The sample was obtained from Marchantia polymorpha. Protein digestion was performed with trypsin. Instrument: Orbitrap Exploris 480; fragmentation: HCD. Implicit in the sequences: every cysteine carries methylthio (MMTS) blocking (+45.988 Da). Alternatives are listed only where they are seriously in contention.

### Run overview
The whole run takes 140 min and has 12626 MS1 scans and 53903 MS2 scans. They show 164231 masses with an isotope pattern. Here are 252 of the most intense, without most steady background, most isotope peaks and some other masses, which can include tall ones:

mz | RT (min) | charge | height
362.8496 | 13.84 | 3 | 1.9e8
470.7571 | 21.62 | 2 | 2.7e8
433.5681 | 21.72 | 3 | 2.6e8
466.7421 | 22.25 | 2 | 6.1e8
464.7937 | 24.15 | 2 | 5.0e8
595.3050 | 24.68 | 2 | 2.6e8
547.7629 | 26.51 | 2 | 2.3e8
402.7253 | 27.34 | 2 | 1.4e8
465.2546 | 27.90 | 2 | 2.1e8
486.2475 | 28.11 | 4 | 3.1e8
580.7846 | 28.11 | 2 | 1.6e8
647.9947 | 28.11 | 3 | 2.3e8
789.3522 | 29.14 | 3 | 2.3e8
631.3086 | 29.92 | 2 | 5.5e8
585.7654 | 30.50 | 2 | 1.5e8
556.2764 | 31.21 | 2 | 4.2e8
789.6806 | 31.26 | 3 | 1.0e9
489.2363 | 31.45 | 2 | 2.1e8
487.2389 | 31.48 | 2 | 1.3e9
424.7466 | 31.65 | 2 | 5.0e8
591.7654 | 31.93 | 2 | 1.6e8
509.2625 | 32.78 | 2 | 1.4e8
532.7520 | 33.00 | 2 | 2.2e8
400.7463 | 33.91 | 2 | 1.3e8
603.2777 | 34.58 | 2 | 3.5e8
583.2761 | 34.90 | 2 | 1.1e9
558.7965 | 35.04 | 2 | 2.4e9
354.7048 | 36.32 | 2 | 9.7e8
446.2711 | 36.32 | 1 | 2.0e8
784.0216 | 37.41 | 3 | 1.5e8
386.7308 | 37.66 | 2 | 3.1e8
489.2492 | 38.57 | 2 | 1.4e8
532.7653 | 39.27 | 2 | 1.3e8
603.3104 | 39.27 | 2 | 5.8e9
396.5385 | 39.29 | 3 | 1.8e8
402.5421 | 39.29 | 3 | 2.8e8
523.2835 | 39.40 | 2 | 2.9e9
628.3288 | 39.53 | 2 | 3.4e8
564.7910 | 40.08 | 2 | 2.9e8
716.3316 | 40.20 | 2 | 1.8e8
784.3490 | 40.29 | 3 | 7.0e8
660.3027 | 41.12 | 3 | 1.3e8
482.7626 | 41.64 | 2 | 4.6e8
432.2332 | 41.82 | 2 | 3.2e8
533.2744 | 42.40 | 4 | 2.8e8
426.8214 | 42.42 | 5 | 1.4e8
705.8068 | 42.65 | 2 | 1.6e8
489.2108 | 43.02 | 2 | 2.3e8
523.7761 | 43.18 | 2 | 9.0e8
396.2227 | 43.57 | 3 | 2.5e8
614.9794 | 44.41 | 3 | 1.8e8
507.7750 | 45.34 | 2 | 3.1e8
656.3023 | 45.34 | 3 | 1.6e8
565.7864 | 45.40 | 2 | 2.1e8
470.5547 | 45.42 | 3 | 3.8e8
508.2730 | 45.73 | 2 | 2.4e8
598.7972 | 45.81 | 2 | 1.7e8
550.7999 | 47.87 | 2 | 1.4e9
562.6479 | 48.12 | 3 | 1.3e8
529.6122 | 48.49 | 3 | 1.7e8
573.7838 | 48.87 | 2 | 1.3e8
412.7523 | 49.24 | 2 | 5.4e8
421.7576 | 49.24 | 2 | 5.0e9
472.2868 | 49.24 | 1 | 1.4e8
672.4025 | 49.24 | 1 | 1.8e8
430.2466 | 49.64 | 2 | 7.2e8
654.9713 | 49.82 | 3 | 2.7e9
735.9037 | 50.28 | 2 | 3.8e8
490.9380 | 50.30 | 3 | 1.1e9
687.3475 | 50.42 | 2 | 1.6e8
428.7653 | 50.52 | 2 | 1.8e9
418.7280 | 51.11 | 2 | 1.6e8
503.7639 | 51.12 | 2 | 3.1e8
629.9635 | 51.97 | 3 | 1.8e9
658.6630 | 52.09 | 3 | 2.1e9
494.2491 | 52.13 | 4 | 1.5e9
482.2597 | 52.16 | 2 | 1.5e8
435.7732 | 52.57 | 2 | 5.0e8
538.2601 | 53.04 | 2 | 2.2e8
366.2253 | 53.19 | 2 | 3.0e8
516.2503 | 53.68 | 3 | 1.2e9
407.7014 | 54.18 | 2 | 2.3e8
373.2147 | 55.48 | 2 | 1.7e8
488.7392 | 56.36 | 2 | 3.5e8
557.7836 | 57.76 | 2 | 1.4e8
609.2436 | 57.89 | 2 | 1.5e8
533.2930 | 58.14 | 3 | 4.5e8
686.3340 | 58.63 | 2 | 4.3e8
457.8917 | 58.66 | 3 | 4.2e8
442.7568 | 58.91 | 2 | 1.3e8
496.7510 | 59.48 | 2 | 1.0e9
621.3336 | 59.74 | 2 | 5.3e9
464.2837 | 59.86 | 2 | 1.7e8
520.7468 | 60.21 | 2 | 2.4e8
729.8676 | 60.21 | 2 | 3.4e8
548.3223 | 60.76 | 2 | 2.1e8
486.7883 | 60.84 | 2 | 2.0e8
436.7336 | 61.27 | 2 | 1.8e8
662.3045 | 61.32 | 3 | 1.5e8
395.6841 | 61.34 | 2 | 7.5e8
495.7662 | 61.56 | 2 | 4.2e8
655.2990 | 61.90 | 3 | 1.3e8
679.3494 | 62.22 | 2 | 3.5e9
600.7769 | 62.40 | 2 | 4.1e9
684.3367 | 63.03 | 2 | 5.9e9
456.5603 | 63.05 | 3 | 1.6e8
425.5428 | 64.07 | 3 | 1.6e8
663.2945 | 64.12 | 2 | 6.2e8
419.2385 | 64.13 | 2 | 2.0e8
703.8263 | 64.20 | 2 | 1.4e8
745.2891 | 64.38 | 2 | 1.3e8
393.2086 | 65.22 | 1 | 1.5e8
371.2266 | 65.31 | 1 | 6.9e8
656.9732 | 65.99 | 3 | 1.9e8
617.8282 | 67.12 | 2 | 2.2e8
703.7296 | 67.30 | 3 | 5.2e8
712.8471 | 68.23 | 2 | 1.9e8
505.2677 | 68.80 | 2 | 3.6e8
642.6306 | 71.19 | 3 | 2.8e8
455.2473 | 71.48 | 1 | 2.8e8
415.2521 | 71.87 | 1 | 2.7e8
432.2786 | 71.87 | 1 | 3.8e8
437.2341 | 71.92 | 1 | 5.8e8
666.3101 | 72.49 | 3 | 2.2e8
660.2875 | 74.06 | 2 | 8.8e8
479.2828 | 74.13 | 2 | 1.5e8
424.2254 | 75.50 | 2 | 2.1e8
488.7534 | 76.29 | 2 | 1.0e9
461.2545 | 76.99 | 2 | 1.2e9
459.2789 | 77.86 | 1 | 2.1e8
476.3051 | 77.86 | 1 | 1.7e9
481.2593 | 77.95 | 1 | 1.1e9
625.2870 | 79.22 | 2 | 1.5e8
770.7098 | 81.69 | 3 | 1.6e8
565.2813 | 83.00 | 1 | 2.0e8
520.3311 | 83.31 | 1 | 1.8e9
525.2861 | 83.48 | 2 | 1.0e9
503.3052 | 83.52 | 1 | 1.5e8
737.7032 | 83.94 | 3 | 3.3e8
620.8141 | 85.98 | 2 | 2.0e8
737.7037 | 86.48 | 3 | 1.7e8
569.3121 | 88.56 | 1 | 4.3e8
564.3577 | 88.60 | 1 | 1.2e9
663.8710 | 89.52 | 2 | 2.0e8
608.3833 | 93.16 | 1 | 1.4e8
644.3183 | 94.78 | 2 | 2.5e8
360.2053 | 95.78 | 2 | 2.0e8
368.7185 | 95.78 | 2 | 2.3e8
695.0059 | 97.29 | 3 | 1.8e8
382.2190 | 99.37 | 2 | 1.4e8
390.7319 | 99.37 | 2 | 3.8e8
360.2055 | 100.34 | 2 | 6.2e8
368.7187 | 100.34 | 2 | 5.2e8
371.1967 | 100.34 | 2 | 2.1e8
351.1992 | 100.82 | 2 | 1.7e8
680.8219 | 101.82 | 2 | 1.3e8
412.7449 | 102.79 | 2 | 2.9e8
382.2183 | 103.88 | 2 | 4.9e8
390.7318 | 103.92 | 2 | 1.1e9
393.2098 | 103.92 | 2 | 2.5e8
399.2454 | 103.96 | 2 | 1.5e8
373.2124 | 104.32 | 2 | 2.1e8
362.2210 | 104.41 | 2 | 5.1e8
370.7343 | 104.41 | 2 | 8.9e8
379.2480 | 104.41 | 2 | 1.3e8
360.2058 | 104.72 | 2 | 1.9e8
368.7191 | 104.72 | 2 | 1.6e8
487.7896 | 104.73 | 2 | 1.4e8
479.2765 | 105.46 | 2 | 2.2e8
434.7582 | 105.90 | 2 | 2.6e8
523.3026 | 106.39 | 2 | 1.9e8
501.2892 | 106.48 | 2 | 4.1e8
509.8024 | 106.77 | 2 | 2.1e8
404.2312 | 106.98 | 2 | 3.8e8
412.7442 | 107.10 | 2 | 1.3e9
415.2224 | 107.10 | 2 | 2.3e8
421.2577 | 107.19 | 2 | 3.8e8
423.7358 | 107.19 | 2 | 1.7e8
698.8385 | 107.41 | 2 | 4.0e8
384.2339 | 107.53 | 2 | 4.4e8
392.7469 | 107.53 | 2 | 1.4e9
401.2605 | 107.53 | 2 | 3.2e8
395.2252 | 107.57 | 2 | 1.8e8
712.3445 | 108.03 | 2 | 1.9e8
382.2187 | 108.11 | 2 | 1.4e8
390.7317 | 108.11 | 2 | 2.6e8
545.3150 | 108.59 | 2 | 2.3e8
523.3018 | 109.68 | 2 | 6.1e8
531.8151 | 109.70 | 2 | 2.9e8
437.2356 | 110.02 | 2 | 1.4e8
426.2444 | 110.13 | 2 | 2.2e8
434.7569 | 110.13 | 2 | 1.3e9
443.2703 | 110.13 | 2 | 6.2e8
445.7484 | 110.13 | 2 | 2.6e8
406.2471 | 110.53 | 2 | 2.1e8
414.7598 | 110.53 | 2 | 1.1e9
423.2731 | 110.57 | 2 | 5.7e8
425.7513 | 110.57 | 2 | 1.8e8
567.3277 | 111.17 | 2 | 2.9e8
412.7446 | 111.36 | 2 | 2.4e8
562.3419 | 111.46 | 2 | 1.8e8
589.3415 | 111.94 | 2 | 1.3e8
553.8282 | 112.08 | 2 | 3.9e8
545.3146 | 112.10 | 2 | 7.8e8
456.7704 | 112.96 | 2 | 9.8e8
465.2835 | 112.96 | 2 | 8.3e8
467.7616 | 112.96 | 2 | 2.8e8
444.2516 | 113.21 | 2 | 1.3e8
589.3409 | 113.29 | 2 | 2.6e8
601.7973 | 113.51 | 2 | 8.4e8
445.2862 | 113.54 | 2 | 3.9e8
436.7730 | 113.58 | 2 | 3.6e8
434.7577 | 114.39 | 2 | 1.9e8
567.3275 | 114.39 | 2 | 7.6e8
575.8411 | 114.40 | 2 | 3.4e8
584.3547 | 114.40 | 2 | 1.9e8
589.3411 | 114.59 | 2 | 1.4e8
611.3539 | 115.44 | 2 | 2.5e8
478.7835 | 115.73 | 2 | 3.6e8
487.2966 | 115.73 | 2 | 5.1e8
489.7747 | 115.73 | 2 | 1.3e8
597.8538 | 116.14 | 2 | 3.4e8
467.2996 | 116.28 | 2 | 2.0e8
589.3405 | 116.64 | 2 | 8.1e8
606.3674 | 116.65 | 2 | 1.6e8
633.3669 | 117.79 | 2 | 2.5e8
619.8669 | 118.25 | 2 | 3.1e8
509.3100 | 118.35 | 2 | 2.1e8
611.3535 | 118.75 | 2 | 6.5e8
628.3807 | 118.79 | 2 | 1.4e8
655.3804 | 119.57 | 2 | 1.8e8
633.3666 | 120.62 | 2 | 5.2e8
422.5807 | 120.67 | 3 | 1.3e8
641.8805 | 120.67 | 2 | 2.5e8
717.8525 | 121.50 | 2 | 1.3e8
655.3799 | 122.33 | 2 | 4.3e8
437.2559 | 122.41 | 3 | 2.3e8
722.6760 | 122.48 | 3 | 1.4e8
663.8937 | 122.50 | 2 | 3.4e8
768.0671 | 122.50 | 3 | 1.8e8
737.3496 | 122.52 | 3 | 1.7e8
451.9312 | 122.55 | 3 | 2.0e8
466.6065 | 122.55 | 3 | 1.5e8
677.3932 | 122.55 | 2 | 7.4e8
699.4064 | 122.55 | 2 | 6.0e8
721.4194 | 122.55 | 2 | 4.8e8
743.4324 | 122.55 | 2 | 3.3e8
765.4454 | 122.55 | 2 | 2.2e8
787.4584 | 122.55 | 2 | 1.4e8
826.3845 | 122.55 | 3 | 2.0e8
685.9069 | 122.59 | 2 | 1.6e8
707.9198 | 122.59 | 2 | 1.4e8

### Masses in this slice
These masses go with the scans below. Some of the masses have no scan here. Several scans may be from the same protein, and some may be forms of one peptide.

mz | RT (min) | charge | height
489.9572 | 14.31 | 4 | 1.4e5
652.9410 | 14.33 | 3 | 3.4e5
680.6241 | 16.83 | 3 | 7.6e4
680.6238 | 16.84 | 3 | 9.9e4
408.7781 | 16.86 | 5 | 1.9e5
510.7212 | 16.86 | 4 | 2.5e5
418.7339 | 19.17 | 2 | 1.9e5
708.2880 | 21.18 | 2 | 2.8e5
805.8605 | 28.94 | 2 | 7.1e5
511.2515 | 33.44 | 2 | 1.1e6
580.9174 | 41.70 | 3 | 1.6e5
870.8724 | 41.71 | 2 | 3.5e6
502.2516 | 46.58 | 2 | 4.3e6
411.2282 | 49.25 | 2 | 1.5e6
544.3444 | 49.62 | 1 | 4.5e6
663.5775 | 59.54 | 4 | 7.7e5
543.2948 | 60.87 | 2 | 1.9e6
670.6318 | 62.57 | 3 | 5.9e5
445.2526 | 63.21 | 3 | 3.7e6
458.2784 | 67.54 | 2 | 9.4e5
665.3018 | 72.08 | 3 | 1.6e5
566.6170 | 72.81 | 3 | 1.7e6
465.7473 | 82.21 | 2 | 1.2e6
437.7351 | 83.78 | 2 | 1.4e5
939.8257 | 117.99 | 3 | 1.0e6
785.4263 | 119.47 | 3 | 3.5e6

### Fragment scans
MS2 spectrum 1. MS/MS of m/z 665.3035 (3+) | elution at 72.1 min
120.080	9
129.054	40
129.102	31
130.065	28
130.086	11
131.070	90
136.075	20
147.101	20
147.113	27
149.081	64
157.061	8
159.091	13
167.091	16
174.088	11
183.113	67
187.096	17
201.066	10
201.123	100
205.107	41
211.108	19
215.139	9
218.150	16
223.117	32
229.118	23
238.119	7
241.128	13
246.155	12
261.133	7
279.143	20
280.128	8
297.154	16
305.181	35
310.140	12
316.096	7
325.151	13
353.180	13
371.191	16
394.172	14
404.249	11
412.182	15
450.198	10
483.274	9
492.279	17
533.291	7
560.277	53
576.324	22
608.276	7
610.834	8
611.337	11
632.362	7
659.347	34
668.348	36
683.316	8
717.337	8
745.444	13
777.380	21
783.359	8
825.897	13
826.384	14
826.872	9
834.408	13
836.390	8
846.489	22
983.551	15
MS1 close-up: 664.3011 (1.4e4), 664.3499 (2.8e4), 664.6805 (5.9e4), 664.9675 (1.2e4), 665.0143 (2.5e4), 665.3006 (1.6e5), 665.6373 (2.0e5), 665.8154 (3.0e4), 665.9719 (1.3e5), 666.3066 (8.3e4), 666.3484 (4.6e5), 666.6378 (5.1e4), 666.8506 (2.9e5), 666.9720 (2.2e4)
Assigned peaks: 129.102 = y_1-H2O; 130.086 = y_1-NH3; 147.113 = y_1; 201.123 = a_2; 211.108 = b_2-H2O; 218.150 = y_2; 229.118 = b_2; 305.181 = y_3; 325.151 = b_3-H2O; 404.249 = y_4; 412.182 = b_4-H2O; 483.274 = y_9-H2O++; 492.279 = y_9++; 533.291 = y_5; 576.324 = y_11++; 610.834 = y_12-H3PO4++; 611.337 = y_12-H3PO4++ isotope; 632.362 = y_6; 668.348 = y_13-H3PO4++; 717.337 = y_13++; 745.444 = y_7; 777.380 = y_15-H3PO4++; 834.408 = y_16-H3PO4++; 846.489 = y_8; 983.551 = y_9
Leading candidate: EVNSMDS(+79.97)PAHTIVEVSAK
How sure: 0.99
Source protein: Uncharacterized protein (AXG93_938s1040, A0A176VRJ9)

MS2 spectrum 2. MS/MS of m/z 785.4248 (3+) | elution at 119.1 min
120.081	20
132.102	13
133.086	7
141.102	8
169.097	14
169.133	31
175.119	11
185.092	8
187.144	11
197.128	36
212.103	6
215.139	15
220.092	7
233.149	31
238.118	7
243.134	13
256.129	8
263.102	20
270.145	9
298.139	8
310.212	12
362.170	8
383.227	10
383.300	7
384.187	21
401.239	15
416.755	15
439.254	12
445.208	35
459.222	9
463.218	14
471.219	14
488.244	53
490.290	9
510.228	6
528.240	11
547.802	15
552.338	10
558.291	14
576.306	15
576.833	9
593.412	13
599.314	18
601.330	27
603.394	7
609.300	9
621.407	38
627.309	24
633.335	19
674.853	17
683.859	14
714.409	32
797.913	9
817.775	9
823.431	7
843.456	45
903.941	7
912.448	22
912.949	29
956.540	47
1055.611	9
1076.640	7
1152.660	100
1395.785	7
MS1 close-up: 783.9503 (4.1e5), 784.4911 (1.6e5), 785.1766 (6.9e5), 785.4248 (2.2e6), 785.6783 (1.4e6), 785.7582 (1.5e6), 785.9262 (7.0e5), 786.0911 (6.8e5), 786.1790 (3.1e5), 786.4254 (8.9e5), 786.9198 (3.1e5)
Assigned peaks: 120.081 = imm F; 169.133 = int(VP-CO); 175.119 = y_1; 185.092 = int(PS); 187.144 = int(TI-CO); 197.128 = int(VP); 215.139 = int(TI); 238.118 = int(PSA-H2O); 243.134 = int(IE); 256.129 = int(PSA); 263.102 = b_2; 310.212 = int(PVI); 362.170 = b_3; 384.187 = int(PSAQ); 439.254 = int(PVIE); 445.208 = b_4-H2O; 463.218 = b_4; 471.219 = y_4-NH3; 488.244 = y_4; 528.240 = int(PSAQSG); 552.338 = int(PVIEI); 558.291 = b_5-H2O; 576.306 = b_5; 576.833 = y_10++; 601.330 = y_5; 714.409 = y_6; 843.456 = y_7; 956.540 = y_8; 1055.611 = y_9; 1152.660 = y_10; 1395.785 = y_13
Leading candidate: FDVTIPSAQSGVPVIEIIPSER
How sure: 0.99
Source protein: Uncharacterized protein (AXG93_938s1040, A0A176VRJ9)

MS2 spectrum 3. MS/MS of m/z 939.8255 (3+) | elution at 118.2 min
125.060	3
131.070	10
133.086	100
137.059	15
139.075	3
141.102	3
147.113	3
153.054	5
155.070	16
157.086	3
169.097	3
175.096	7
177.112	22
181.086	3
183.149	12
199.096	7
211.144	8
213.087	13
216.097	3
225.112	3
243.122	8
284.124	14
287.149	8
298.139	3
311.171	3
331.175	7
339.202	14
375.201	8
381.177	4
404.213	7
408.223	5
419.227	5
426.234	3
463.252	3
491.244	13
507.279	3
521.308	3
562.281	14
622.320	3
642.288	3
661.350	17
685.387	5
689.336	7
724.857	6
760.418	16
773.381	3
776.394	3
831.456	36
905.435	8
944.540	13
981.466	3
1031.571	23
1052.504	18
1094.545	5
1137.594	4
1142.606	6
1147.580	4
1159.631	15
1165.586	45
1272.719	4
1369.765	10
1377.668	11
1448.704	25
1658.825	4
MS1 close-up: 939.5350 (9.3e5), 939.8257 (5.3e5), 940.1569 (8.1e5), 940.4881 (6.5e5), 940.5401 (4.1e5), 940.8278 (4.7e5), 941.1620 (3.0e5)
Assigned peaks: 141.102 = a_2; 147.113 = y_1; 169.097 = b_2; 183.149 = int(LP-CO); 211.144 = int(LP); 213.087 = int(PD); 216.097 = int(QS); 284.124 = int(PDA); 298.139 = b_3; 339.202 = int(PIQ); 381.177 = int(PDAP); 404.213 = y_4; 426.234 = int(PIQS); 491.244 = y_5; 507.279 = y_11-H2O++; 562.281 = y_6; 622.320 = int(PDAPIQ); 661.350 = y_7; 685.387 = y_14++; 689.336 = b_12++; 724.857 = b_13++; 760.418 = y_8; 773.381 = b_14++; 776.394 = b_7; 831.456 = y_9; 905.435 = b_8; 944.540 = y_10; 1031.571 = y_11; 1052.504 = b_9; 1137.594 = a_10; 1142.606 = y_12-NH3; 1147.580 = y_22++; 1159.631 = y_12; 1165.586 = b_10; 1272.719 = y_13; 1369.765 = y_14; 1377.668 = b_12; 1448.704 = b_13; 1658.825 = b_15
Leading candidate: APEILDHEFLPDAPIQSIAVVASGAEK
How sure: 0.99
Source protein: Uncharacterized protein (AXG93_938s1040, A0A176VRJ9)

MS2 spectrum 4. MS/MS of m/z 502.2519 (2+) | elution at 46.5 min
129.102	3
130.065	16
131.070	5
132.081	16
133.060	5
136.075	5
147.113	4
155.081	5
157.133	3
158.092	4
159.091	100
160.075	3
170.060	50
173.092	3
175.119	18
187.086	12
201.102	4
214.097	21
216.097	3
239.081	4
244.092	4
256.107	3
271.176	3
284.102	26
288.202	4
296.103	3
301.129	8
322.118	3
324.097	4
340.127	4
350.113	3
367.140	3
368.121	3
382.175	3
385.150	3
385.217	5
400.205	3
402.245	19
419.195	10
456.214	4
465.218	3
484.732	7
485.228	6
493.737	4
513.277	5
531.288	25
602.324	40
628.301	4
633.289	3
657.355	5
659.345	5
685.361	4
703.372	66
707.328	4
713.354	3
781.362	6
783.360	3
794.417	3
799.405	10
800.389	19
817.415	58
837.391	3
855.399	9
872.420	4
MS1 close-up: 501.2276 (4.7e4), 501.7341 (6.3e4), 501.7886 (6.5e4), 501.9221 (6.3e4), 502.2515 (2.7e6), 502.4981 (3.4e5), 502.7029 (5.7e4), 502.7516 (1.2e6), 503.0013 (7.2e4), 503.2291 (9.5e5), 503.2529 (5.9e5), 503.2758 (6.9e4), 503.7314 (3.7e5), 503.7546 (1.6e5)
Assigned peaks: 155.081 = int(TA-H2O); 158.092 = y_1-NH3; 159.091 = imm W; 173.092 = int(TA); 175.119 = y_1; 216.097 = int(NT); 244.092 = int(EN); 271.176 = y_2-NH3; 284.102 = b_2-NH3; 288.202 = y_2; 301.129 = b_2; 385.150 = b_3-NH3; 385.217 = y_3-NH3; 400.205 = y_7-H2O++; 402.245 = y_3; 493.737 = p-NH3++; 513.277 = y_4-H2O; 531.288 = y_4; 602.324 = y_5; 685.361 = y_6-H2O; 703.372 = y_6; 799.405 = y_7-H2O; 800.389 = y_7-NH3; 817.415 = y_7
Leading candidate: WNTAENLR
How sure: 0.99
Source protein: Uncharacterized protein (AXG93_938s1040, A0A176VRJ9)

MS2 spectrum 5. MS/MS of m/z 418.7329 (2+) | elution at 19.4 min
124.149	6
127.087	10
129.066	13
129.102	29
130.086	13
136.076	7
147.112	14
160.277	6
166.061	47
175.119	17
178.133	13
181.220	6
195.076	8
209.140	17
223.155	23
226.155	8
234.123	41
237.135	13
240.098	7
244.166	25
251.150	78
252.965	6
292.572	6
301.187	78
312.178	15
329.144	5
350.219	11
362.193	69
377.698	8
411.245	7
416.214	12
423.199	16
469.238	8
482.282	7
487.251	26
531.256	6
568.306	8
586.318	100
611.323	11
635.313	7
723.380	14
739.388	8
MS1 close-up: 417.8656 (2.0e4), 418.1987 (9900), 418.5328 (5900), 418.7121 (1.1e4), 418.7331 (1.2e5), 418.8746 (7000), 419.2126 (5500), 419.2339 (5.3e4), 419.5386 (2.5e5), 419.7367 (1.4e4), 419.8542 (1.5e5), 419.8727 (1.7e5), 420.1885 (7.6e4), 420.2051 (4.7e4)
Assigned peaks: 129.102 = y_1-H2O; 130.086 = y_1-NH3; 147.112 = y_1; 209.140 = int(HV-CO); 223.155 = a_2; 226.155 = y_2-H2O; 237.135 = int(HV); 244.166 = y_2; 251.150 = b_2; 301.187 = y_3; 350.219 = b_3; 362.193 = y_7++; 416.214 = y_4; 423.199 = int(HVAN(+0.98)); 487.251 = y_5; 586.318 = y_6; 723.380 = y_7
Leading candidate: LHVAN(+0.98)GPK
How sure: 0.99
Source protein: Uncharacterized protein (AXG93_938s1040, A0A176VRJ9)

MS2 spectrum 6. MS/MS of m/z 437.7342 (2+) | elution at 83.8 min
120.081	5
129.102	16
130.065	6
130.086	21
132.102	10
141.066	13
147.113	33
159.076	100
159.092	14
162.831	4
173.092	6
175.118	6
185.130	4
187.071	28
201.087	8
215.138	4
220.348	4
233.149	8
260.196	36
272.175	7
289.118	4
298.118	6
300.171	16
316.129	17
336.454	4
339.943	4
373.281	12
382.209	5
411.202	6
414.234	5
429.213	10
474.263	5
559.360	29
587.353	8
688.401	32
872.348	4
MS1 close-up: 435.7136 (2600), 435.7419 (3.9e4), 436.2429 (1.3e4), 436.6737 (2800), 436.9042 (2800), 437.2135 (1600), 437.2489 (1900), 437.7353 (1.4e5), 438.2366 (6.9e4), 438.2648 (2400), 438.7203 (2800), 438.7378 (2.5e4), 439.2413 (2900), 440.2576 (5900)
Assigned peaks: 129.102 = y_1-H2O; 130.086 = y_1-NH3; 147.113 = y_1; 159.076 = a_2; 159.092 = imm W; 173.092 = int(AE-CO); 187.071 = b_2; 201.087 = int(AE); 260.196 = y_2; 272.175 = int(WL-CO); 298.118 = int(EW-H2O); 300.171 = int(WL); 316.129 = int(EW); 373.281 = y_3; 411.202 = int(EWL-H2O); 429.213 = int(EWL); 559.360 = y_4; 688.401 = y_5
Leading candidate: DAEWLLK
How sure: 0.90
Source protein: CCAAT-binding factor domain-containing protein (AXG93_2727s1210, A0A176VEJ2)

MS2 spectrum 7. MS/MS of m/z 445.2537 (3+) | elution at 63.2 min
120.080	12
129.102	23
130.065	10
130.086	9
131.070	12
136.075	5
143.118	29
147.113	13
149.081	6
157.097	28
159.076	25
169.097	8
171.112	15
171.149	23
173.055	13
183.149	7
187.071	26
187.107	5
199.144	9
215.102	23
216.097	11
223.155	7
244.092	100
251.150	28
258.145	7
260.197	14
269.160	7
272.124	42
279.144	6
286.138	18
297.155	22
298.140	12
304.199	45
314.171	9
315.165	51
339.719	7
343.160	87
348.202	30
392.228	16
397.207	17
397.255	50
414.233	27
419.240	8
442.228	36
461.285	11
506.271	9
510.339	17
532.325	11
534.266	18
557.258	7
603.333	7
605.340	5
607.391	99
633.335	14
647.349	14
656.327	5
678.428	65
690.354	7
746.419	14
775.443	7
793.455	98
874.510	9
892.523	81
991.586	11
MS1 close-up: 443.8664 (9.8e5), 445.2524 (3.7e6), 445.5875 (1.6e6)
Assigned peaks: 129.102 = a_2; 130.086 = y_1-NH3; 143.118 = int(AV-CO); 147.113 = y_1; 157.097 = b_2; 159.076 = int(DA-CO); 169.097 = int(AP); 171.112 = int(AV); 171.149 = int(VV-CO); 173.055 = int(GD); 187.071 = int(DA); 187.107 = int(VD-CO); 199.144 = int(VV); 215.102 = int(VD); 223.155 = int(LH-CO); 244.092 = int(GDA); 251.150 = int(LH); 260.197 = y_2; 272.124 = b_3; 286.138 = int(DAV); 304.199 = y_5++; 314.171 = int(VVD); 315.165 = a_4; 339.719 = y_6++; 343.160 = b_4; 348.202 = int(PLH); 397.207 = int(DAPL); 397.255 = y_3; 414.233 = a_5; 419.240 = int(APLH); 442.228 = b_5; 461.285 = int(PLHL); 510.339 = y_4; 607.391 = y_5; 656.327 = b_7; 678.428 = y_6; 775.443 = y_7-H2O; 793.455 = y_7; 874.510 = y_8-H2O; 892.523 = y_8; 991.586 = y_9
Leading candidate: VGDAVVDAPLHLK
How sure: 0.99
Source protein: Tubby C-terminal domain-containing protein (AXG93_197s1000, A0A176VWR8)

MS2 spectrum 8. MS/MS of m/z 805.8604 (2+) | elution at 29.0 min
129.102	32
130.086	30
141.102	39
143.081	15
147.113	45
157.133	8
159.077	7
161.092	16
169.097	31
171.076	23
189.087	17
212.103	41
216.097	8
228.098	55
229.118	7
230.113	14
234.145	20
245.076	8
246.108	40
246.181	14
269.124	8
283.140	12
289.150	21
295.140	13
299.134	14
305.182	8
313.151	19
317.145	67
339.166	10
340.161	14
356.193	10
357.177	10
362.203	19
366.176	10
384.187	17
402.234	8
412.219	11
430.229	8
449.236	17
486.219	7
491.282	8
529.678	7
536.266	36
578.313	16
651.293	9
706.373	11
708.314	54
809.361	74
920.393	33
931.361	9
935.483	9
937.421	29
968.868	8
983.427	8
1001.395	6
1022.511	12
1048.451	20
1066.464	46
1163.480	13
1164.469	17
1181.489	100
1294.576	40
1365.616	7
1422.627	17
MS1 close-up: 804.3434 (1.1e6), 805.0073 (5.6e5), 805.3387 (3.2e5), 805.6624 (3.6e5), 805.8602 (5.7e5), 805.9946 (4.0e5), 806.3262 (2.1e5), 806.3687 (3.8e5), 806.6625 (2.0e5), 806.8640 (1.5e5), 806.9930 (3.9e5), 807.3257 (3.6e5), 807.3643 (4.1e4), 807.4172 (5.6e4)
Assigned peaks: 129.102 = y_1-H2O; 130.086 = y_1-NH3; 147.113 = y_1; 159.077 = int(TG); 161.092 = a_2; 171.076 = b_2-H2O; 189.087 = b_2; 212.103 = int(QT-H2O); 216.097 = int(SGA); 228.098 = b_3-H2O; 229.118 = int(LD); 230.113 = int(QT); 234.145 = y_2; 245.076 = int(DE); 246.108 = b_3; 289.150 = a_4; 299.134 = b_4-H2O; 305.182 = y_3; 317.145 = b_4; 357.177 = int(GALD); 362.203 = y_4; 402.234 = a_5; 412.219 = b_5-H2O; 430.229 = b_5; 449.236 = y_5; 486.219 = int(LDEQ); 536.266 = y_6; 651.293 = y_7; 708.314 = y_8; 809.361 = y_9; 920.393 = y_10-NH3; 937.421 = y_10; 1048.451 = y_11-H2O; 1066.464 = y_11; 1163.480 = y_12-H2O; 1164.469 = y_12-NH3; 1181.489 = y_12; 1294.576 = y_13; 1365.616 = y_14; 1422.627 = y_15
Leading candidate: STGALDEQTGDSSGASK
How sure: 0.99
Source protein: Uncharacterized protein (AXG93_146s1360, A0A176W7U3)

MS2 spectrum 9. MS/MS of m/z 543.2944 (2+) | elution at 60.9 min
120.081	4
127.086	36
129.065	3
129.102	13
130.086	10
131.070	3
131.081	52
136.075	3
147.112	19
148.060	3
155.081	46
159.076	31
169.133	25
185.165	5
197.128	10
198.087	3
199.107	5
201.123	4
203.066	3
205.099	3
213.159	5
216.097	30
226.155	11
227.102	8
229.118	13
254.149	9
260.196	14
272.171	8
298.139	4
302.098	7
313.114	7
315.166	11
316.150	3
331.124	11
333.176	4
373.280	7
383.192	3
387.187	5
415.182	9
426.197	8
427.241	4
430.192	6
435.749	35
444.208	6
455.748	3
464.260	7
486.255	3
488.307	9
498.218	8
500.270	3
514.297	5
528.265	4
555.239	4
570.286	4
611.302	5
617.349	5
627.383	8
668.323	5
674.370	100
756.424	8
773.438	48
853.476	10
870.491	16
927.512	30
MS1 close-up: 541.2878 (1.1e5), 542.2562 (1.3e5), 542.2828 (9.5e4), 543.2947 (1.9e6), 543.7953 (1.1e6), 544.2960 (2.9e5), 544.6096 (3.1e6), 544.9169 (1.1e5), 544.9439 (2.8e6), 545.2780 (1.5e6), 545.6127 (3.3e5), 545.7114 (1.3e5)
Assigned peaks: 127.086 = int(GP-CO); 129.065 = int(AG); 129.102 = y_1-H2O; 130.086 = y_1-NH3; 131.081 = a_2; 147.112 = y_1; 155.081 = int(GP); 159.076 = b_2; 169.133 = int(PV-CO); 197.128 = int(PV); 198.087 = b_3-H2O; 201.123 = int(DI-CO); 216.097 = b_3; 229.118 = int(DI); 254.149 = int(GPV); 260.196 = y_2; 302.098 = int(GED); 373.280 = y_3; 383.192 = int(PVGE); 415.182 = int(GEDI); 435.749 = y_8++; 455.748 = y_9-NH3++; 464.260 = y_9++; 488.307 = y_4; 498.218 = int(PVGED); 611.302 = int(PVGEDI); 617.349 = y_5; 674.370 = y_6; 773.438 = y_7; 870.491 = y_8; 927.512 = y_9
Leading candidate: SAGPVGEDILK
How sure: 0.99
Source protein: CCAAT-binding factor domain-containing protein (AXG93_2727s1210, A0A176VEJ2)

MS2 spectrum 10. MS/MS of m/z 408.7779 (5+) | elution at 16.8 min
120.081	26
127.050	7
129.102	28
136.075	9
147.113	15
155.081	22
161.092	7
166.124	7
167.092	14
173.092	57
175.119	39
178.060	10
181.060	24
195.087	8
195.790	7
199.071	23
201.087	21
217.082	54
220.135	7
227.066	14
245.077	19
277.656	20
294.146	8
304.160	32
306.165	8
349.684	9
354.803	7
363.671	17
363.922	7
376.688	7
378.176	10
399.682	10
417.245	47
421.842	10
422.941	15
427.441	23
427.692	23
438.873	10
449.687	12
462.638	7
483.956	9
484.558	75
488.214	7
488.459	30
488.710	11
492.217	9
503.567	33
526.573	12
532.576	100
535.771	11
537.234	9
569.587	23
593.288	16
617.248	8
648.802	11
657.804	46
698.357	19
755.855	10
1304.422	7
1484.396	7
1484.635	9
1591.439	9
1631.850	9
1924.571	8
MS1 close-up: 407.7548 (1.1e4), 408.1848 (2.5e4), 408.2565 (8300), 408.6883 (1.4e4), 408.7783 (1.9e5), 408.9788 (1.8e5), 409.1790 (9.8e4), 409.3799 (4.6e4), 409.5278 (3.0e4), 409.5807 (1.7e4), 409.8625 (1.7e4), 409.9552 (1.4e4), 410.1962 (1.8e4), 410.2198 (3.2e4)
Assigned peaks: 167.092 = int(GH-CO); 173.092 = a_2; 175.119 = y_1; 195.087 = int(GH); 199.071 = int(ES-H2O); 201.087 = b_2; 217.082 = int(ES); 227.066 = int(ED-H2O); 245.077 = int(ED); 277.656 = y_4++; 304.160 = y_2; 306.165 = y_5++; 349.684 = y_6++; 417.245 = y_3; 438.873 = y_11+++; 484.558 = y_12+++; 503.567 = y_13+++; 532.576 = y_14+++; 535.771 = y_9++; 593.288 = y_10++; 648.802 = y_11-H2O++; 657.804 = y_11++; 698.357 = y_6
Leading candidate: AEDESGHEDRTDSGHIER
How sure: 0.99
Source protein: Uncharacterized protein (AXG93_938s1040, A0A176VRJ9)

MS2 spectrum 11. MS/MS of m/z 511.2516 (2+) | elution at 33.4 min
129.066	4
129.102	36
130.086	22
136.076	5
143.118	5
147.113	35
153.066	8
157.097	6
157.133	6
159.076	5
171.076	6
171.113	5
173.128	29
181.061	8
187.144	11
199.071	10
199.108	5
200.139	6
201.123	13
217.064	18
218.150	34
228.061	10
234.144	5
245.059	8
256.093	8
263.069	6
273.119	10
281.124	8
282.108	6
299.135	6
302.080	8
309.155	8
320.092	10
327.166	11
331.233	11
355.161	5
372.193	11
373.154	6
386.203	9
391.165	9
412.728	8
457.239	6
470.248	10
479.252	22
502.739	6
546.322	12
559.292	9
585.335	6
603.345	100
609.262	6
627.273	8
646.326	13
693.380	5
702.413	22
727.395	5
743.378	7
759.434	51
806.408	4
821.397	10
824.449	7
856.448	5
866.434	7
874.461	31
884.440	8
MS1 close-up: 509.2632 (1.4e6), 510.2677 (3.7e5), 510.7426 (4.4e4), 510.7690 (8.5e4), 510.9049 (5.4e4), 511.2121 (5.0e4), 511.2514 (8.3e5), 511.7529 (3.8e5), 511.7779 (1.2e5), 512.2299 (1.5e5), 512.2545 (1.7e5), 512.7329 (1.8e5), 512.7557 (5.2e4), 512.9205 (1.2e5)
Assigned peaks: 129.102 = y_1-H2O; 130.086 = y_1-NH3; 147.113 = y_1; 157.097 = int(GV); 199.071 = b_2-CH4SO; 200.139 = y_2-H2O; 201.123 = y_2-NH3; 218.150 = y_2; 245.059 = b_2-H2O; 256.093 = b_3-CH4SO; 263.069 = b_2; 273.119 = int(GSQ); 302.080 = b_3-H2O; 320.092 = b_3; 331.233 = y_3; 355.161 = b_4-CH4SO; 386.203 = int(GSQL); 479.252 = p-CH4SO++; 502.739 = p-NH3++; 546.322 = y_5; 585.335 = y_6-H2O; 603.345 = y_6; 627.273 = b_7-CH4SO; 702.413 = y_7; 759.434 = y_8; 856.448 = y_9-H2O; 874.461 = y_9
Leading candidate: M(+15.99)N(+0.98)GVGSQLAK
How sure: 0.99
Source protein: Uncharacterized protein (AXG93_938s1040, A0A176VRJ9)

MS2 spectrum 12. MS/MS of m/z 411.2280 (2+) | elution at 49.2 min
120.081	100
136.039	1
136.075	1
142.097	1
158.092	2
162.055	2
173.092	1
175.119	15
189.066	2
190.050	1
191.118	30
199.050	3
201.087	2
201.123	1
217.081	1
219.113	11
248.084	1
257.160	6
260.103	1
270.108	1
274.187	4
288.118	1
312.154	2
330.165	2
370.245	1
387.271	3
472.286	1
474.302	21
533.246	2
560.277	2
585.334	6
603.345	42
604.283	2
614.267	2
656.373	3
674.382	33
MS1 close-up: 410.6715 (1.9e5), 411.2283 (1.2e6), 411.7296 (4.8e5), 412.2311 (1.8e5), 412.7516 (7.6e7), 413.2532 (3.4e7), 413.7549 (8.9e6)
Assigned peaks: 120.081 = imm F; 158.092 = y_1-NH3; 173.092 = int(AE-CO); 175.119 = y_1; 191.118 = a_2; 201.087 = int(AE); 201.123 = int(SI); 217.081 = int(ES); 219.113 = b_2; 257.160 = y_2-NH3; 270.108 = int(AES-H2O); 274.187 = y_2; 288.118 = int(AES); 312.154 = int(ESI-H2O); 330.165 = int(ESI); 370.245 = y_3-NH3; 387.271 = y_3; 474.302 = y_4; 585.334 = y_5-H2O; 603.345 = y_5; 656.373 = y_6-H2O; 674.382 = y_6
Leading candidate: FAESIVR
How sure: 0.99
Source protein: Phospholipid/glycerol acyltransferase domain-containing protein (AXG93_891s1060, A0A176VK66)

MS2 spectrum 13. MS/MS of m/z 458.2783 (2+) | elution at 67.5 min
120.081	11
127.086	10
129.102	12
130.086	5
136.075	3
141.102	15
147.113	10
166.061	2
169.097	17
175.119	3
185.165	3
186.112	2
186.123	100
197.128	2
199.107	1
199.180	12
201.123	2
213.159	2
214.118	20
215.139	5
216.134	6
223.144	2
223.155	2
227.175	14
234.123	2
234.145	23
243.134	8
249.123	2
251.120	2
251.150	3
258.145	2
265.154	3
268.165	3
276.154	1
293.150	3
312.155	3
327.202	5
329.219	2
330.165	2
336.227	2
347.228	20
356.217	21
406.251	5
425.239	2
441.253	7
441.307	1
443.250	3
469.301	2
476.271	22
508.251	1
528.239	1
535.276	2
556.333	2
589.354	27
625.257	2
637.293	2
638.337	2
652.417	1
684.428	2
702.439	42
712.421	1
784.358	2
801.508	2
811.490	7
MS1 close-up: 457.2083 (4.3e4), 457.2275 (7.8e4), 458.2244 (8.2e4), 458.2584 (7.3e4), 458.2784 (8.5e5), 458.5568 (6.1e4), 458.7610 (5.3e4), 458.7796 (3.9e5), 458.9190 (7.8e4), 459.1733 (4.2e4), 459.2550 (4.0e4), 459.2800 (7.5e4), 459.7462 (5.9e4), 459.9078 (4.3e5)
Assigned peaks: 129.102 = y_1-H2O; 130.086 = y_1-NH3; 147.113 = y_1; 185.165 = int(VL-CO); 186.123 = a_2; 199.180 = int(LI-CO); 201.123 = int(LS); 213.159 = int(VL); 214.118 = b_2; 215.139 = int(IE-CO); 216.134 = y_2-H2O; 227.175 = int(LI); 234.145 = y_2; 243.134 = int(IE); 312.155 = int(ELS-H2O); 327.202 = b_3; 329.219 = y_3-H2O; 330.165 = int(ELS); 347.228 = y_3; 356.217 = int(LIE); 443.250 = int(IELS); 469.301 = int(LIEL); 476.271 = y_4; 589.354 = y_5; 684.428 = y_6-H2O; 702.439 = y_6; 801.508 = y_7
Leading candidate: NVLIELSK
How sure: 0.99
Source protein: Phosphotransferase (AXG93_3559s1140, A0A176WNM4)

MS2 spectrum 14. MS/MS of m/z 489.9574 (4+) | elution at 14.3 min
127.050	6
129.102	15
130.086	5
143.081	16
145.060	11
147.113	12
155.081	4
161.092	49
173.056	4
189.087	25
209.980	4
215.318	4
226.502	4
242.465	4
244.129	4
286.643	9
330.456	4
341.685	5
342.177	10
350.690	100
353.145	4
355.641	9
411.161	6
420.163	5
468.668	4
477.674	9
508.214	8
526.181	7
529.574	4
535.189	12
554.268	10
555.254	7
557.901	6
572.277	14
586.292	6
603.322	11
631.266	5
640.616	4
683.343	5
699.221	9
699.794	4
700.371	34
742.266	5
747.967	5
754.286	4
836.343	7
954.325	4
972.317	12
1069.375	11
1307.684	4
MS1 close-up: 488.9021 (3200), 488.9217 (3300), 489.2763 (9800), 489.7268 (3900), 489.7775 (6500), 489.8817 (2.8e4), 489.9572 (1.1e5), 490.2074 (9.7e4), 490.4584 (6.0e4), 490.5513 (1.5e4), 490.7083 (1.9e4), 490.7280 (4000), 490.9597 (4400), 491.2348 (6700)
Assigned peaks: 127.050 = int(GS-H2O); 129.102 = y_1-H2O; 130.086 = y_1-NH3; 145.060 = int(GS); 147.113 = y_1; 155.081 = int(PG); 161.092 = a_2; 189.087 = b_2; 244.129 = y_2-NH3; 341.685 = y_6-H2O++; 342.177 = y_6-NH3++; 350.690 = y_6++; 411.161 = int(GSEH); 508.214 = int(PGSEH); 554.268 = int(PGREN); 557.901 = y_15+++; 586.292 = y_5-NH3; 603.322 = y_5; 631.266 = y_11++; 683.343 = y_6-NH3; 699.794 = y_12++; 700.371 = y_6; 836.343 = y_15++
Leading candidate: TSPGSEHSDEDDPGRENK
How sure: 0.90
Source protein: Uncharacterized protein (AXG93_938s1040, A0A176VRJ9)

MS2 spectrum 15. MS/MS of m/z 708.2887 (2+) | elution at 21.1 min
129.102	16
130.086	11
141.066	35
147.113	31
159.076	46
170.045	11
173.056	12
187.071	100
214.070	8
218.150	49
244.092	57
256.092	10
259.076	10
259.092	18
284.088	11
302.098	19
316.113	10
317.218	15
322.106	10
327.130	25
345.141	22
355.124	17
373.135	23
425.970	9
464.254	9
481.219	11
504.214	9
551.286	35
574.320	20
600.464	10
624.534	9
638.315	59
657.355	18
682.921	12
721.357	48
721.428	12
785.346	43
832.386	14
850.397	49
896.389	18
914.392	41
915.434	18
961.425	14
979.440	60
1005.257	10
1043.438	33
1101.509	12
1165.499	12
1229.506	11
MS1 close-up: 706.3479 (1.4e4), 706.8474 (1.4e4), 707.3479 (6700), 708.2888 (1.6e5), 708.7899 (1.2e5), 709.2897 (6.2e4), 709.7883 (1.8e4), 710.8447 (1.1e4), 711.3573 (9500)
Assigned peaks: 129.102 = y_1-H2O; 130.086 = y_1-NH3; 147.113 = y_1; 159.076 = a_2; 173.056 = int(DG); 187.071 = b_2; 218.150 = y_2; 244.092 = b_3; 259.092 = int(EE); 284.088 = int(DGE-H2O); 302.098 = int(DGE); 316.113 = int(GEE); 317.218 = y_3; 322.106 = int(M(+15.99)SS); 345.141 = a_4; 355.124 = b_4-H2O; 373.135 = b_4; 464.254 = y_4; 551.286 = y_5; 574.320 = y_6-CH4SO; 638.315 = y_6; 721.357 = y_7-CH4SO; 785.346 = y_7; 850.397 = y_8-CH4SO; 896.389 = y_8-H2O; 914.392 = y_8; 979.440 = y_9-CH4SO; 1043.438 = y_9; 1165.499 = y_11-CH4SO; 1229.506 = y_11
Leading candidate: ADGEEEM(+15.99)SSM(+15.99)VAK
How sure: 0.99
Source protein: Uncharacterized protein (AXG93_938s1040, A0A176VRJ9)

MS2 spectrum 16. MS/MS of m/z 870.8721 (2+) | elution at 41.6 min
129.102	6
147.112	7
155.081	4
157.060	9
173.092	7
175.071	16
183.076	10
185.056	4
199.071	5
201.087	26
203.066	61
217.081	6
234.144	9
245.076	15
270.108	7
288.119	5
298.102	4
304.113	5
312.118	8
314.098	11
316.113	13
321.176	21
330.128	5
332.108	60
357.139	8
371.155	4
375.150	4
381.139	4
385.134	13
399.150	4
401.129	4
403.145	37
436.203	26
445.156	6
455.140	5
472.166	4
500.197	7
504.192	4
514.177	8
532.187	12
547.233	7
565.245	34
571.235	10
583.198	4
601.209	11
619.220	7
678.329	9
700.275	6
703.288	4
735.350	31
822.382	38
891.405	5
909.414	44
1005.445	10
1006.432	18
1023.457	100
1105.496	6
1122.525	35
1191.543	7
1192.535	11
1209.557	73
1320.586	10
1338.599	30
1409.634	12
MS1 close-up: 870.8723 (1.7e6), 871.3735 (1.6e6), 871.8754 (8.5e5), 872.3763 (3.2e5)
Assigned peaks: 129.102 = y_1-H2O; 147.112 = y_1; 173.092 = int(EA-CO); 175.071 = a_2; 183.076 = int(EA-H2O); 185.056 = b_2-H2O; 199.071 = int(ES-H2O); 201.087 = int(EA); 203.066 = b_2; 217.081 = int(ES); 234.144 = y_2; 245.076 = int(DE); 270.108 = int(AES-H2O); 288.119 = int(AES); 298.102 = int(DEA-H2O); 304.113 = a_3; 312.118 = int(EAE-H2O); 314.098 = b_3-H2O; 316.113 = int(DEA); 321.176 = y_3; 330.128 = int(EAE); 332.108 = b_3; 375.150 = a_4; 385.134 = b_4-H2O; 403.145 = b_4; 436.203 = y_4; 445.156 = int(DEAE); 504.192 = a_5; 514.177 = b_5-H2O; 532.187 = b_5; 547.233 = y_5-H2O; 565.245 = y_5; 601.209 = b_6-H2O; 619.220 = b_6; 678.329 = y_6; 700.275 = b_7-H2O; 735.350 = y_7; 822.382 = y_8; 891.405 = y_9-H2O; 909.414 = y_9; 1005.445 = y_10-H2O; 1006.432 = y_10-NH3; 1023.457 = y_10; 1105.496 = y_11-NH3; 1122.525 = y_11; 1191.543 = y_12-H2O; 1192.535 = y_12-NH3; 1209.557 = y_12; 1320.586 = y_13-H2O; 1338.599 = y_13; 1409.634 = y_14
Leading candidate: SDEAESVNSSGIEDSSK
How sure: 0.99
Source protein: Uncharacterized protein (AXG93_938s1040, A0A176VRJ9)

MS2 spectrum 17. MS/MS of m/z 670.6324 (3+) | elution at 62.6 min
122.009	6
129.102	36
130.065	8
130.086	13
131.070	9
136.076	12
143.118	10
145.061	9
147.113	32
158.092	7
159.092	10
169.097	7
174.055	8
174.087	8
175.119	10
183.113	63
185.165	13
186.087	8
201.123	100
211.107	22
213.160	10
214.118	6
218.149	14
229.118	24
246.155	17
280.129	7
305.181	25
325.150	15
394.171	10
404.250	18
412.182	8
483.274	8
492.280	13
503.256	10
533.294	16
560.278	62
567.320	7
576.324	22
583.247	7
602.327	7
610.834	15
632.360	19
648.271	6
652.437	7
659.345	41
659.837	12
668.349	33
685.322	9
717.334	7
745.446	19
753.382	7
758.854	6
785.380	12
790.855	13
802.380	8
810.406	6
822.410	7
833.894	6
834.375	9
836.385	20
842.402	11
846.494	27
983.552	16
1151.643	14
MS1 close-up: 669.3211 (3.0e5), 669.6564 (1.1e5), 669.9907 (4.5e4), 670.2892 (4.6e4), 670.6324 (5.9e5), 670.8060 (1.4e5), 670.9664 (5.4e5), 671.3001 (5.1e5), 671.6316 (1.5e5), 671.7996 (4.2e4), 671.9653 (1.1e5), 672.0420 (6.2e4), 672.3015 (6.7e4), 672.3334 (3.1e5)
Compared with scan 1, the neutral mass is about 15.99 Da heavier. The peaks in common include scan 1's y_5, y_6, y_7, y_8, y_9, y_9++, y_11++ and y_13++.
Assigned peaks: 129.102 = y_1-H2O; 130.086 = y_1-NH3; 147.113 = y_1; 169.097 = int(PA); 185.165 = int(IV-CO); 201.123 = a_2; 211.107 = b_2-H2O; 213.160 = int(IV); 214.118 = int(VN); 218.149 = y_2; 229.118 = b_2; 305.181 = y_3; 325.150 = b_3-H2O; 404.250 = y_4; 412.182 = b_4-H2O; 483.274 = y_9-H2O++; 492.280 = y_9++; 533.294 = y_5; 567.320 = y_11-H2O++; 576.324 = y_11++; 610.834 = y_12-H3PO4++; 632.360 = y_6; 668.349 = y_13-H3PO4++; 717.334 = y_13++; 745.446 = y_7; 758.854 = y_14-CH4SO++; 785.380 = y_15-H3PO4++; 790.855 = y_14++; 834.375 = y_15++; 842.402 = y_16-H3PO4++; 846.494 = y_8; 983.552 = y_9; 1151.643 = y_11
Leading candidate: EVNSM(+15.99)DS(+79.97)PAHTIVEVSAK
How sure: 0.99
Source protein: Uncharacterized protein (AXG93_938s1040, A0A176VRJ9)

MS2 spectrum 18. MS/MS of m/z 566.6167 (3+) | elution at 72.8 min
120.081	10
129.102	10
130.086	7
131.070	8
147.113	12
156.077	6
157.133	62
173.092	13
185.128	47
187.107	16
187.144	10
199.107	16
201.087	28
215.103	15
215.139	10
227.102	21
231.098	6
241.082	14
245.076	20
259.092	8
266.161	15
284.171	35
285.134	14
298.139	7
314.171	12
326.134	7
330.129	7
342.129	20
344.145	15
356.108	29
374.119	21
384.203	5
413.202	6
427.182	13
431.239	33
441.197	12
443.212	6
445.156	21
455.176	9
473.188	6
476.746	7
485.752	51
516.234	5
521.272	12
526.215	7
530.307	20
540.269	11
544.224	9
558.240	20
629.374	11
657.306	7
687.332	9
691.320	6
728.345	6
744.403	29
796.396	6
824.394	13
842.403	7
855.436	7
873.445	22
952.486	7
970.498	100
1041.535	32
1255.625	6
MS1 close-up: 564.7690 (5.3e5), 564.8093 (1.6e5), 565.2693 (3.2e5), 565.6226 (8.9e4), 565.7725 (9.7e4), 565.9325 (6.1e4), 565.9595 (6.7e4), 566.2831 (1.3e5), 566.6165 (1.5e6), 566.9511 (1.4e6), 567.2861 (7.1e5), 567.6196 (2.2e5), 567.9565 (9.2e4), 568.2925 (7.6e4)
Assigned peaks: 120.081 = imm F; 129.102 = y_1-H2O; 130.086 = y_1-NH3; 147.113 = y_1; 157.133 = a_2; 173.092 = int(AE-CO); 185.128 = b_2; 187.107 = int(DV-CO); 199.107 = int(PE-CO); 201.087 = int(AE); 215.103 = int(DV); 227.102 = int(PE); 231.098 = int(EE-CO); 241.082 = int(EE-H2O); 245.076 = int(ED); 259.092 = int(EE); 266.161 = y_2-H2O; 284.171 = y_2; 285.134 = int(FH); 298.139 = int(APE); 314.171 = b_3; 326.134 = int(EDV-H2O); 330.129 = int(AEE); 342.129 = int(PED); 344.145 = int(EDV); 356.108 = int(EED-H2O); 374.119 = int(EED); 384.203 = int(VFH); 431.239 = y_3; 441.197 = int(PEDV); 443.212 = b_4; 445.156 = int(AEED); 473.188 = int(EEDV); 476.746 = y_8-H2O++; 485.752 = y_8++; 521.272 = y_9++; 530.307 = y_4; 540.269 = int(PEDVV); 558.240 = b_5; 629.374 = y_5; 657.306 = b_6; 687.332 = int(PEDVVF); 728.345 = b_7; 744.403 = y_6; 855.436 = y_7-H2O; 873.445 = y_7; 952.486 = y_8-H2O; 970.498 = y_8; 1041.535 = y_9; 1255.625 = y_11
Leading candidate: LAEEDVAPEDVVFHK
How sure: 0.99
Source protein: CCAAT-binding factor domain-containing protein (AXG93_2727s1210, A0A176VEJ2)

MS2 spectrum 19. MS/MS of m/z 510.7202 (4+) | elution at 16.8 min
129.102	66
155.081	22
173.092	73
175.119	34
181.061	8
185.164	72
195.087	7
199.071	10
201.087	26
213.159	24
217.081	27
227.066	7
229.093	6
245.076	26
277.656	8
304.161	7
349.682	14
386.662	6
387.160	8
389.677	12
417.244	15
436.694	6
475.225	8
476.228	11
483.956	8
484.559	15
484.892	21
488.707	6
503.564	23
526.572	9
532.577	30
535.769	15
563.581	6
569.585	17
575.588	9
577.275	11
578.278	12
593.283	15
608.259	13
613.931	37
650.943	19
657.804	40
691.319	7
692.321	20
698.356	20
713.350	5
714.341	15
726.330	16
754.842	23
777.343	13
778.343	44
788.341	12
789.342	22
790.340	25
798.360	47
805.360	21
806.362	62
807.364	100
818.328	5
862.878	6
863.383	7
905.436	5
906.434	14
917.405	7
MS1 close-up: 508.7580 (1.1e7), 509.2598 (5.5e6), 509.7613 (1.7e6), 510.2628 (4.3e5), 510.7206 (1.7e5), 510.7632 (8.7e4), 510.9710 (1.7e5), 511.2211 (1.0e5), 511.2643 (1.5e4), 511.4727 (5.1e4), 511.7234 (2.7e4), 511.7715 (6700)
Same neutral mass as scan 10, in a different charge state and at about the same time. The peaks in common include that scan's y_6, y_6++, y_9++, y_10++, y_11++, y_12+++, y_13+++ and y_14+++.
Assigned peaks: 173.092 = a_2; 175.119 = y_1; 201.087 = b_2; 277.656 = y_4++; 304.161 = y_2; 349.682 = y_6++; 417.244 = y_3; 484.559 = y_12+++; 484.892 = y_12+++ isotope; 503.564 = y_13+++; 532.577 = y_14+++; 535.769 = y_9++; 575.588 = y_15+++; 593.283 = y_10++; 613.931 = y_16+++; 657.804 = y_11++; 698.356 = y_6; 726.330 = y_12++; 754.842 = y_13++; 798.360 = y_14++; 862.878 = y_15++; 863.383 = y_15++ isotope
Leading candidate: AEDESGHEDRTDSGHIER
How sure: 0.99
Source protein: Uncharacterized protein (AXG93_938s1040, A0A176VRJ9)

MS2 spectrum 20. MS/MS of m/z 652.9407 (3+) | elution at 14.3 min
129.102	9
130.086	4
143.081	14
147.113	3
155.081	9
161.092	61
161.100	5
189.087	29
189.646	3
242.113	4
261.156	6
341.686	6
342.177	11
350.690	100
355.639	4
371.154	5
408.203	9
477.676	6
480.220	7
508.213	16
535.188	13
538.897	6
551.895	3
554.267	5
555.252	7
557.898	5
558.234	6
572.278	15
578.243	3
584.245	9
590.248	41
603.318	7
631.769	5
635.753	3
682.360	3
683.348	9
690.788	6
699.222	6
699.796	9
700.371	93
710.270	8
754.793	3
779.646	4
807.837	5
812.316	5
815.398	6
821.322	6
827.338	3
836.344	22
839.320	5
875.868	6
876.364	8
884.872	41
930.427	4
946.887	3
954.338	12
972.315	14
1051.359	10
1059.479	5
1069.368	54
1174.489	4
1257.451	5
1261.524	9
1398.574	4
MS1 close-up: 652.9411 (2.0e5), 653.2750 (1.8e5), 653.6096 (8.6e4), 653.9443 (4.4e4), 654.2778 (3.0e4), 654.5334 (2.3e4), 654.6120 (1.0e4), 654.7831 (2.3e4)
The same neutral mass as scan 14, at another charge and at about the same time. Recurring here: scan 14's b_2, y_1, y_5, y_6, y_6++, y_12++, y_15++ and y_15+++.
Assigned peaks: 129.102 = y_1-H2O; 130.086 = y_1-NH3; 147.113 = y_1; 155.081 = int(PG); 161.092 = a_2; 189.087 = b_2; 242.113 = int(SPG); 261.156 = y_2; 341.686 = y_6-H2O++; 342.177 = y_6-NH3++; 350.690 = y_6++; 371.154 = int(PGSE); 408.203 = y_7++; 508.213 = int(PGSEH); 554.267 = int(PGREN); 557.898 = y_15+++; 558.234 = y_15+++ isotope; 590.248 = y_16+++; 603.318 = y_5; 682.360 = y_6-H2O; 683.348 = y_6-NH3; 690.788 = y_12-H2O++; 699.796 = y_12++; 700.371 = y_6; 807.837 = y_14++; 815.398 = y_7; 827.338 = y_15-H2O++; 836.344 = y_15++; 875.868 = y_16-H2O++; 876.364 = y_16-NH3++; 884.872 = y_16++; 930.427 = y_8; 1059.479 = y_9; 1174.489 = y_10; 1257.451 = b_12; 1261.524 = y_11; 1398.574 = y_12
Leading candidate: TSPGSEHSDEDDPGRENK
How sure: 0.99
Source protein: Uncharacterized protein (AXG93_938s1040, A0A176VRJ9)

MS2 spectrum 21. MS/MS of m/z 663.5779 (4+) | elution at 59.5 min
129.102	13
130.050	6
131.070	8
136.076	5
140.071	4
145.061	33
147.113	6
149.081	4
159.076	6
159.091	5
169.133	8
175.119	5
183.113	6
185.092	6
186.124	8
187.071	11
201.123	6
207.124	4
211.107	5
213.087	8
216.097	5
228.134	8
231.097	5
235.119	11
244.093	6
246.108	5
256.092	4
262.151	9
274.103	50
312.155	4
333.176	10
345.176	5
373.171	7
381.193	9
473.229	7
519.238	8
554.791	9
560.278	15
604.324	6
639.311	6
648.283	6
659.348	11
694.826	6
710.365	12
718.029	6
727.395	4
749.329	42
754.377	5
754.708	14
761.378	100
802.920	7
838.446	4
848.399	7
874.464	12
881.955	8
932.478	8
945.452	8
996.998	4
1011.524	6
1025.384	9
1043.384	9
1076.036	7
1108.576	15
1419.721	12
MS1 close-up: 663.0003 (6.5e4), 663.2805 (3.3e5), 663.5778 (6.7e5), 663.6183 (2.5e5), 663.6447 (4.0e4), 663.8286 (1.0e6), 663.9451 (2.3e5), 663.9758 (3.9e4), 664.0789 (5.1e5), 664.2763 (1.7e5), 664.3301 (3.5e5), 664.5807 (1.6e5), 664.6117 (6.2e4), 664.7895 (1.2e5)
Assigned peaks: 145.061 = b_2; 159.076 = int(SA); 175.119 = y_1; 185.092 = int(PS); 186.124 = int(GK); 187.071 = int(GE); 207.124 = int(PH-CO); 213.087 = int(PD); 216.097 = int(QS); 228.134 = int(VQ); 231.097 = int(ET); 235.119 = int(PH); 246.108 = a_3; 256.092 = b_3-H2O; 262.151 = y_2; 274.103 = b_3; 312.155 = int(PDV); 345.176 = a_4; 373.171 = b_4; 381.193 = y_7++; 554.791 = y_10++; 604.324 = y_11++; 659.348 = int(PDVPHL); 710.365 = y_13++; 754.377 = b_23+++; 761.378 = y_7; 802.920 = y_15++; 838.446 = y_16++; 874.464 = y_8; 881.955 = y_17++; 932.478 = y_18++; 996.998 = y_19++; 1011.524 = y_9; 1076.036 = y_21++; 1108.576 = y_10; 1419.721 = y_13
Leading candidate: SGEVQSAETSAGKPDVPHLPSVSESR
How sure: 0.99
Source protein: Uncharacterized protein (AXG93_938s1040, A0A176VRJ9)

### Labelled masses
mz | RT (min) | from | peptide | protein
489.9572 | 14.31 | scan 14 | TSPGSEHSDEDDPGRENK | Uncharacterized protein (A0A176VRJ9)
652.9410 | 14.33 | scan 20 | TSPGSEHSDEDDPGRENK | Uncharacterized protein (A0A176VRJ9)
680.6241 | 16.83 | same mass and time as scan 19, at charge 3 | AEDESGHEDRTDSGHIER | Uncharacterized protein (A0A176VRJ9)
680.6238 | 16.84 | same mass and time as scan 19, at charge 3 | AEDESGHEDRTDSGHIER | Uncharacterized protein (A0A176VRJ9)
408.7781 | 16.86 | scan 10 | AEDESGHEDRTDSGHIER | Uncharacterized protein (A0A176VRJ9)
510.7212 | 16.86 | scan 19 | AEDESGHEDRTDSGHIER | Uncharacterized protein (A0A176VRJ9)
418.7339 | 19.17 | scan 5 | LHVAN(+0.98)GPK | Uncharacterized protein (A0A176VRJ9)
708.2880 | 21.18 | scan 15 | ADGEEEM(+15.99)SSM(+15.99)VAK | Uncharacterized protein (A0A176VRJ9)
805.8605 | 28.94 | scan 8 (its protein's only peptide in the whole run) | STGALDEQTGDSSGASK | Uncharacterized protein (A0A176W7U3) (rests on one peptide)
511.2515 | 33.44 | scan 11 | M(+15.99)N(+0.98)GVGSQLAK | Uncharacterized protein (A0A176VRJ9)
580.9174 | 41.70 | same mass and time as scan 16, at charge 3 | SDEAESVNSSGIEDSSK | Uncharacterized protein (A0A176VRJ9)
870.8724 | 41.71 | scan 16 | SDEAESVNSSGIEDSSK | Uncharacterized protein (A0A176VRJ9)
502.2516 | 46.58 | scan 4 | WNTAENLR | Uncharacterized protein (A0A176VRJ9)
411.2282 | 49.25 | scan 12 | FAESIVR | Phospholipid/glycerol acyltransferase domain-containing protein (A0A176VK66)
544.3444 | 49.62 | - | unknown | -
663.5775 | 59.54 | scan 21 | SGEVQSAETSAGKPDVPHLPSVSESR | Uncharacterized protein (A0A176VRJ9)
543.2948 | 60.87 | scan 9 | SAGPVGEDILK | CCAAT-binding factor domain-containing protein (A0A176VEJ2)
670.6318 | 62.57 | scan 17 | EVNSM(+15.99)DS(+79.97)PAHTIVEVSAK | Uncharacterized protein (A0A176VRJ9)
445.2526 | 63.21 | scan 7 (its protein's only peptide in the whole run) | VGDAVVDAPLHLK | Tubby C-terminal domain-containing protein (A0A176VWR8) (rests on one peptide)
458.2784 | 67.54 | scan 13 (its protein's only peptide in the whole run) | NVLIELSK | Phosphotransferase (A0A176WNM4) (rests on one peptide)
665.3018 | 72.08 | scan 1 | EVNSMDS(+79.97)PAHTIVEVSAK | Uncharacterized protein (A0A176VRJ9)
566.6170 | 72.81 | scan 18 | LAEEDVAPEDVVFHK | CCAAT-binding factor domain-containing protein (A0A176VEJ2)
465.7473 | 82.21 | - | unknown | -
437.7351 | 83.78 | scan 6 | DAEWLLK | CCAAT-binding factor domain-containing protein (A0A176VEJ2)
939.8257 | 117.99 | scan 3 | APEILDHEFLPDAPIQSIAVVASGAEK | Uncharacterized protein (A0A176VRJ9)
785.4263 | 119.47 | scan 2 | FDVTIPSAQSGVPVIEIIPSER | Uncharacterized protein (A0A176VRJ9)

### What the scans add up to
- Scans 1, 2, 3, 4, 5, 10, 11, 14, 15, 16, 17, 19, 20 and 21: 11 peptides of Uncharacterized protein (AXG93_938s1040, A0A176VRJ9). These scans cover residues 2190-2207, 2665-2704, 2712-2729, 2749-2791, 2821-2828, 2833-2840, 2897-2918, 2951-2960 and 3126-3143 of its 3161 residues.
- Scans 6, 9 and 18: 3 peptides of CCAAT-binding factor domain-containing protein (AXG93_2727s1210, A0A176VEJ2). These scans cover residues 207-213 and 799-824 of its 1100 residues.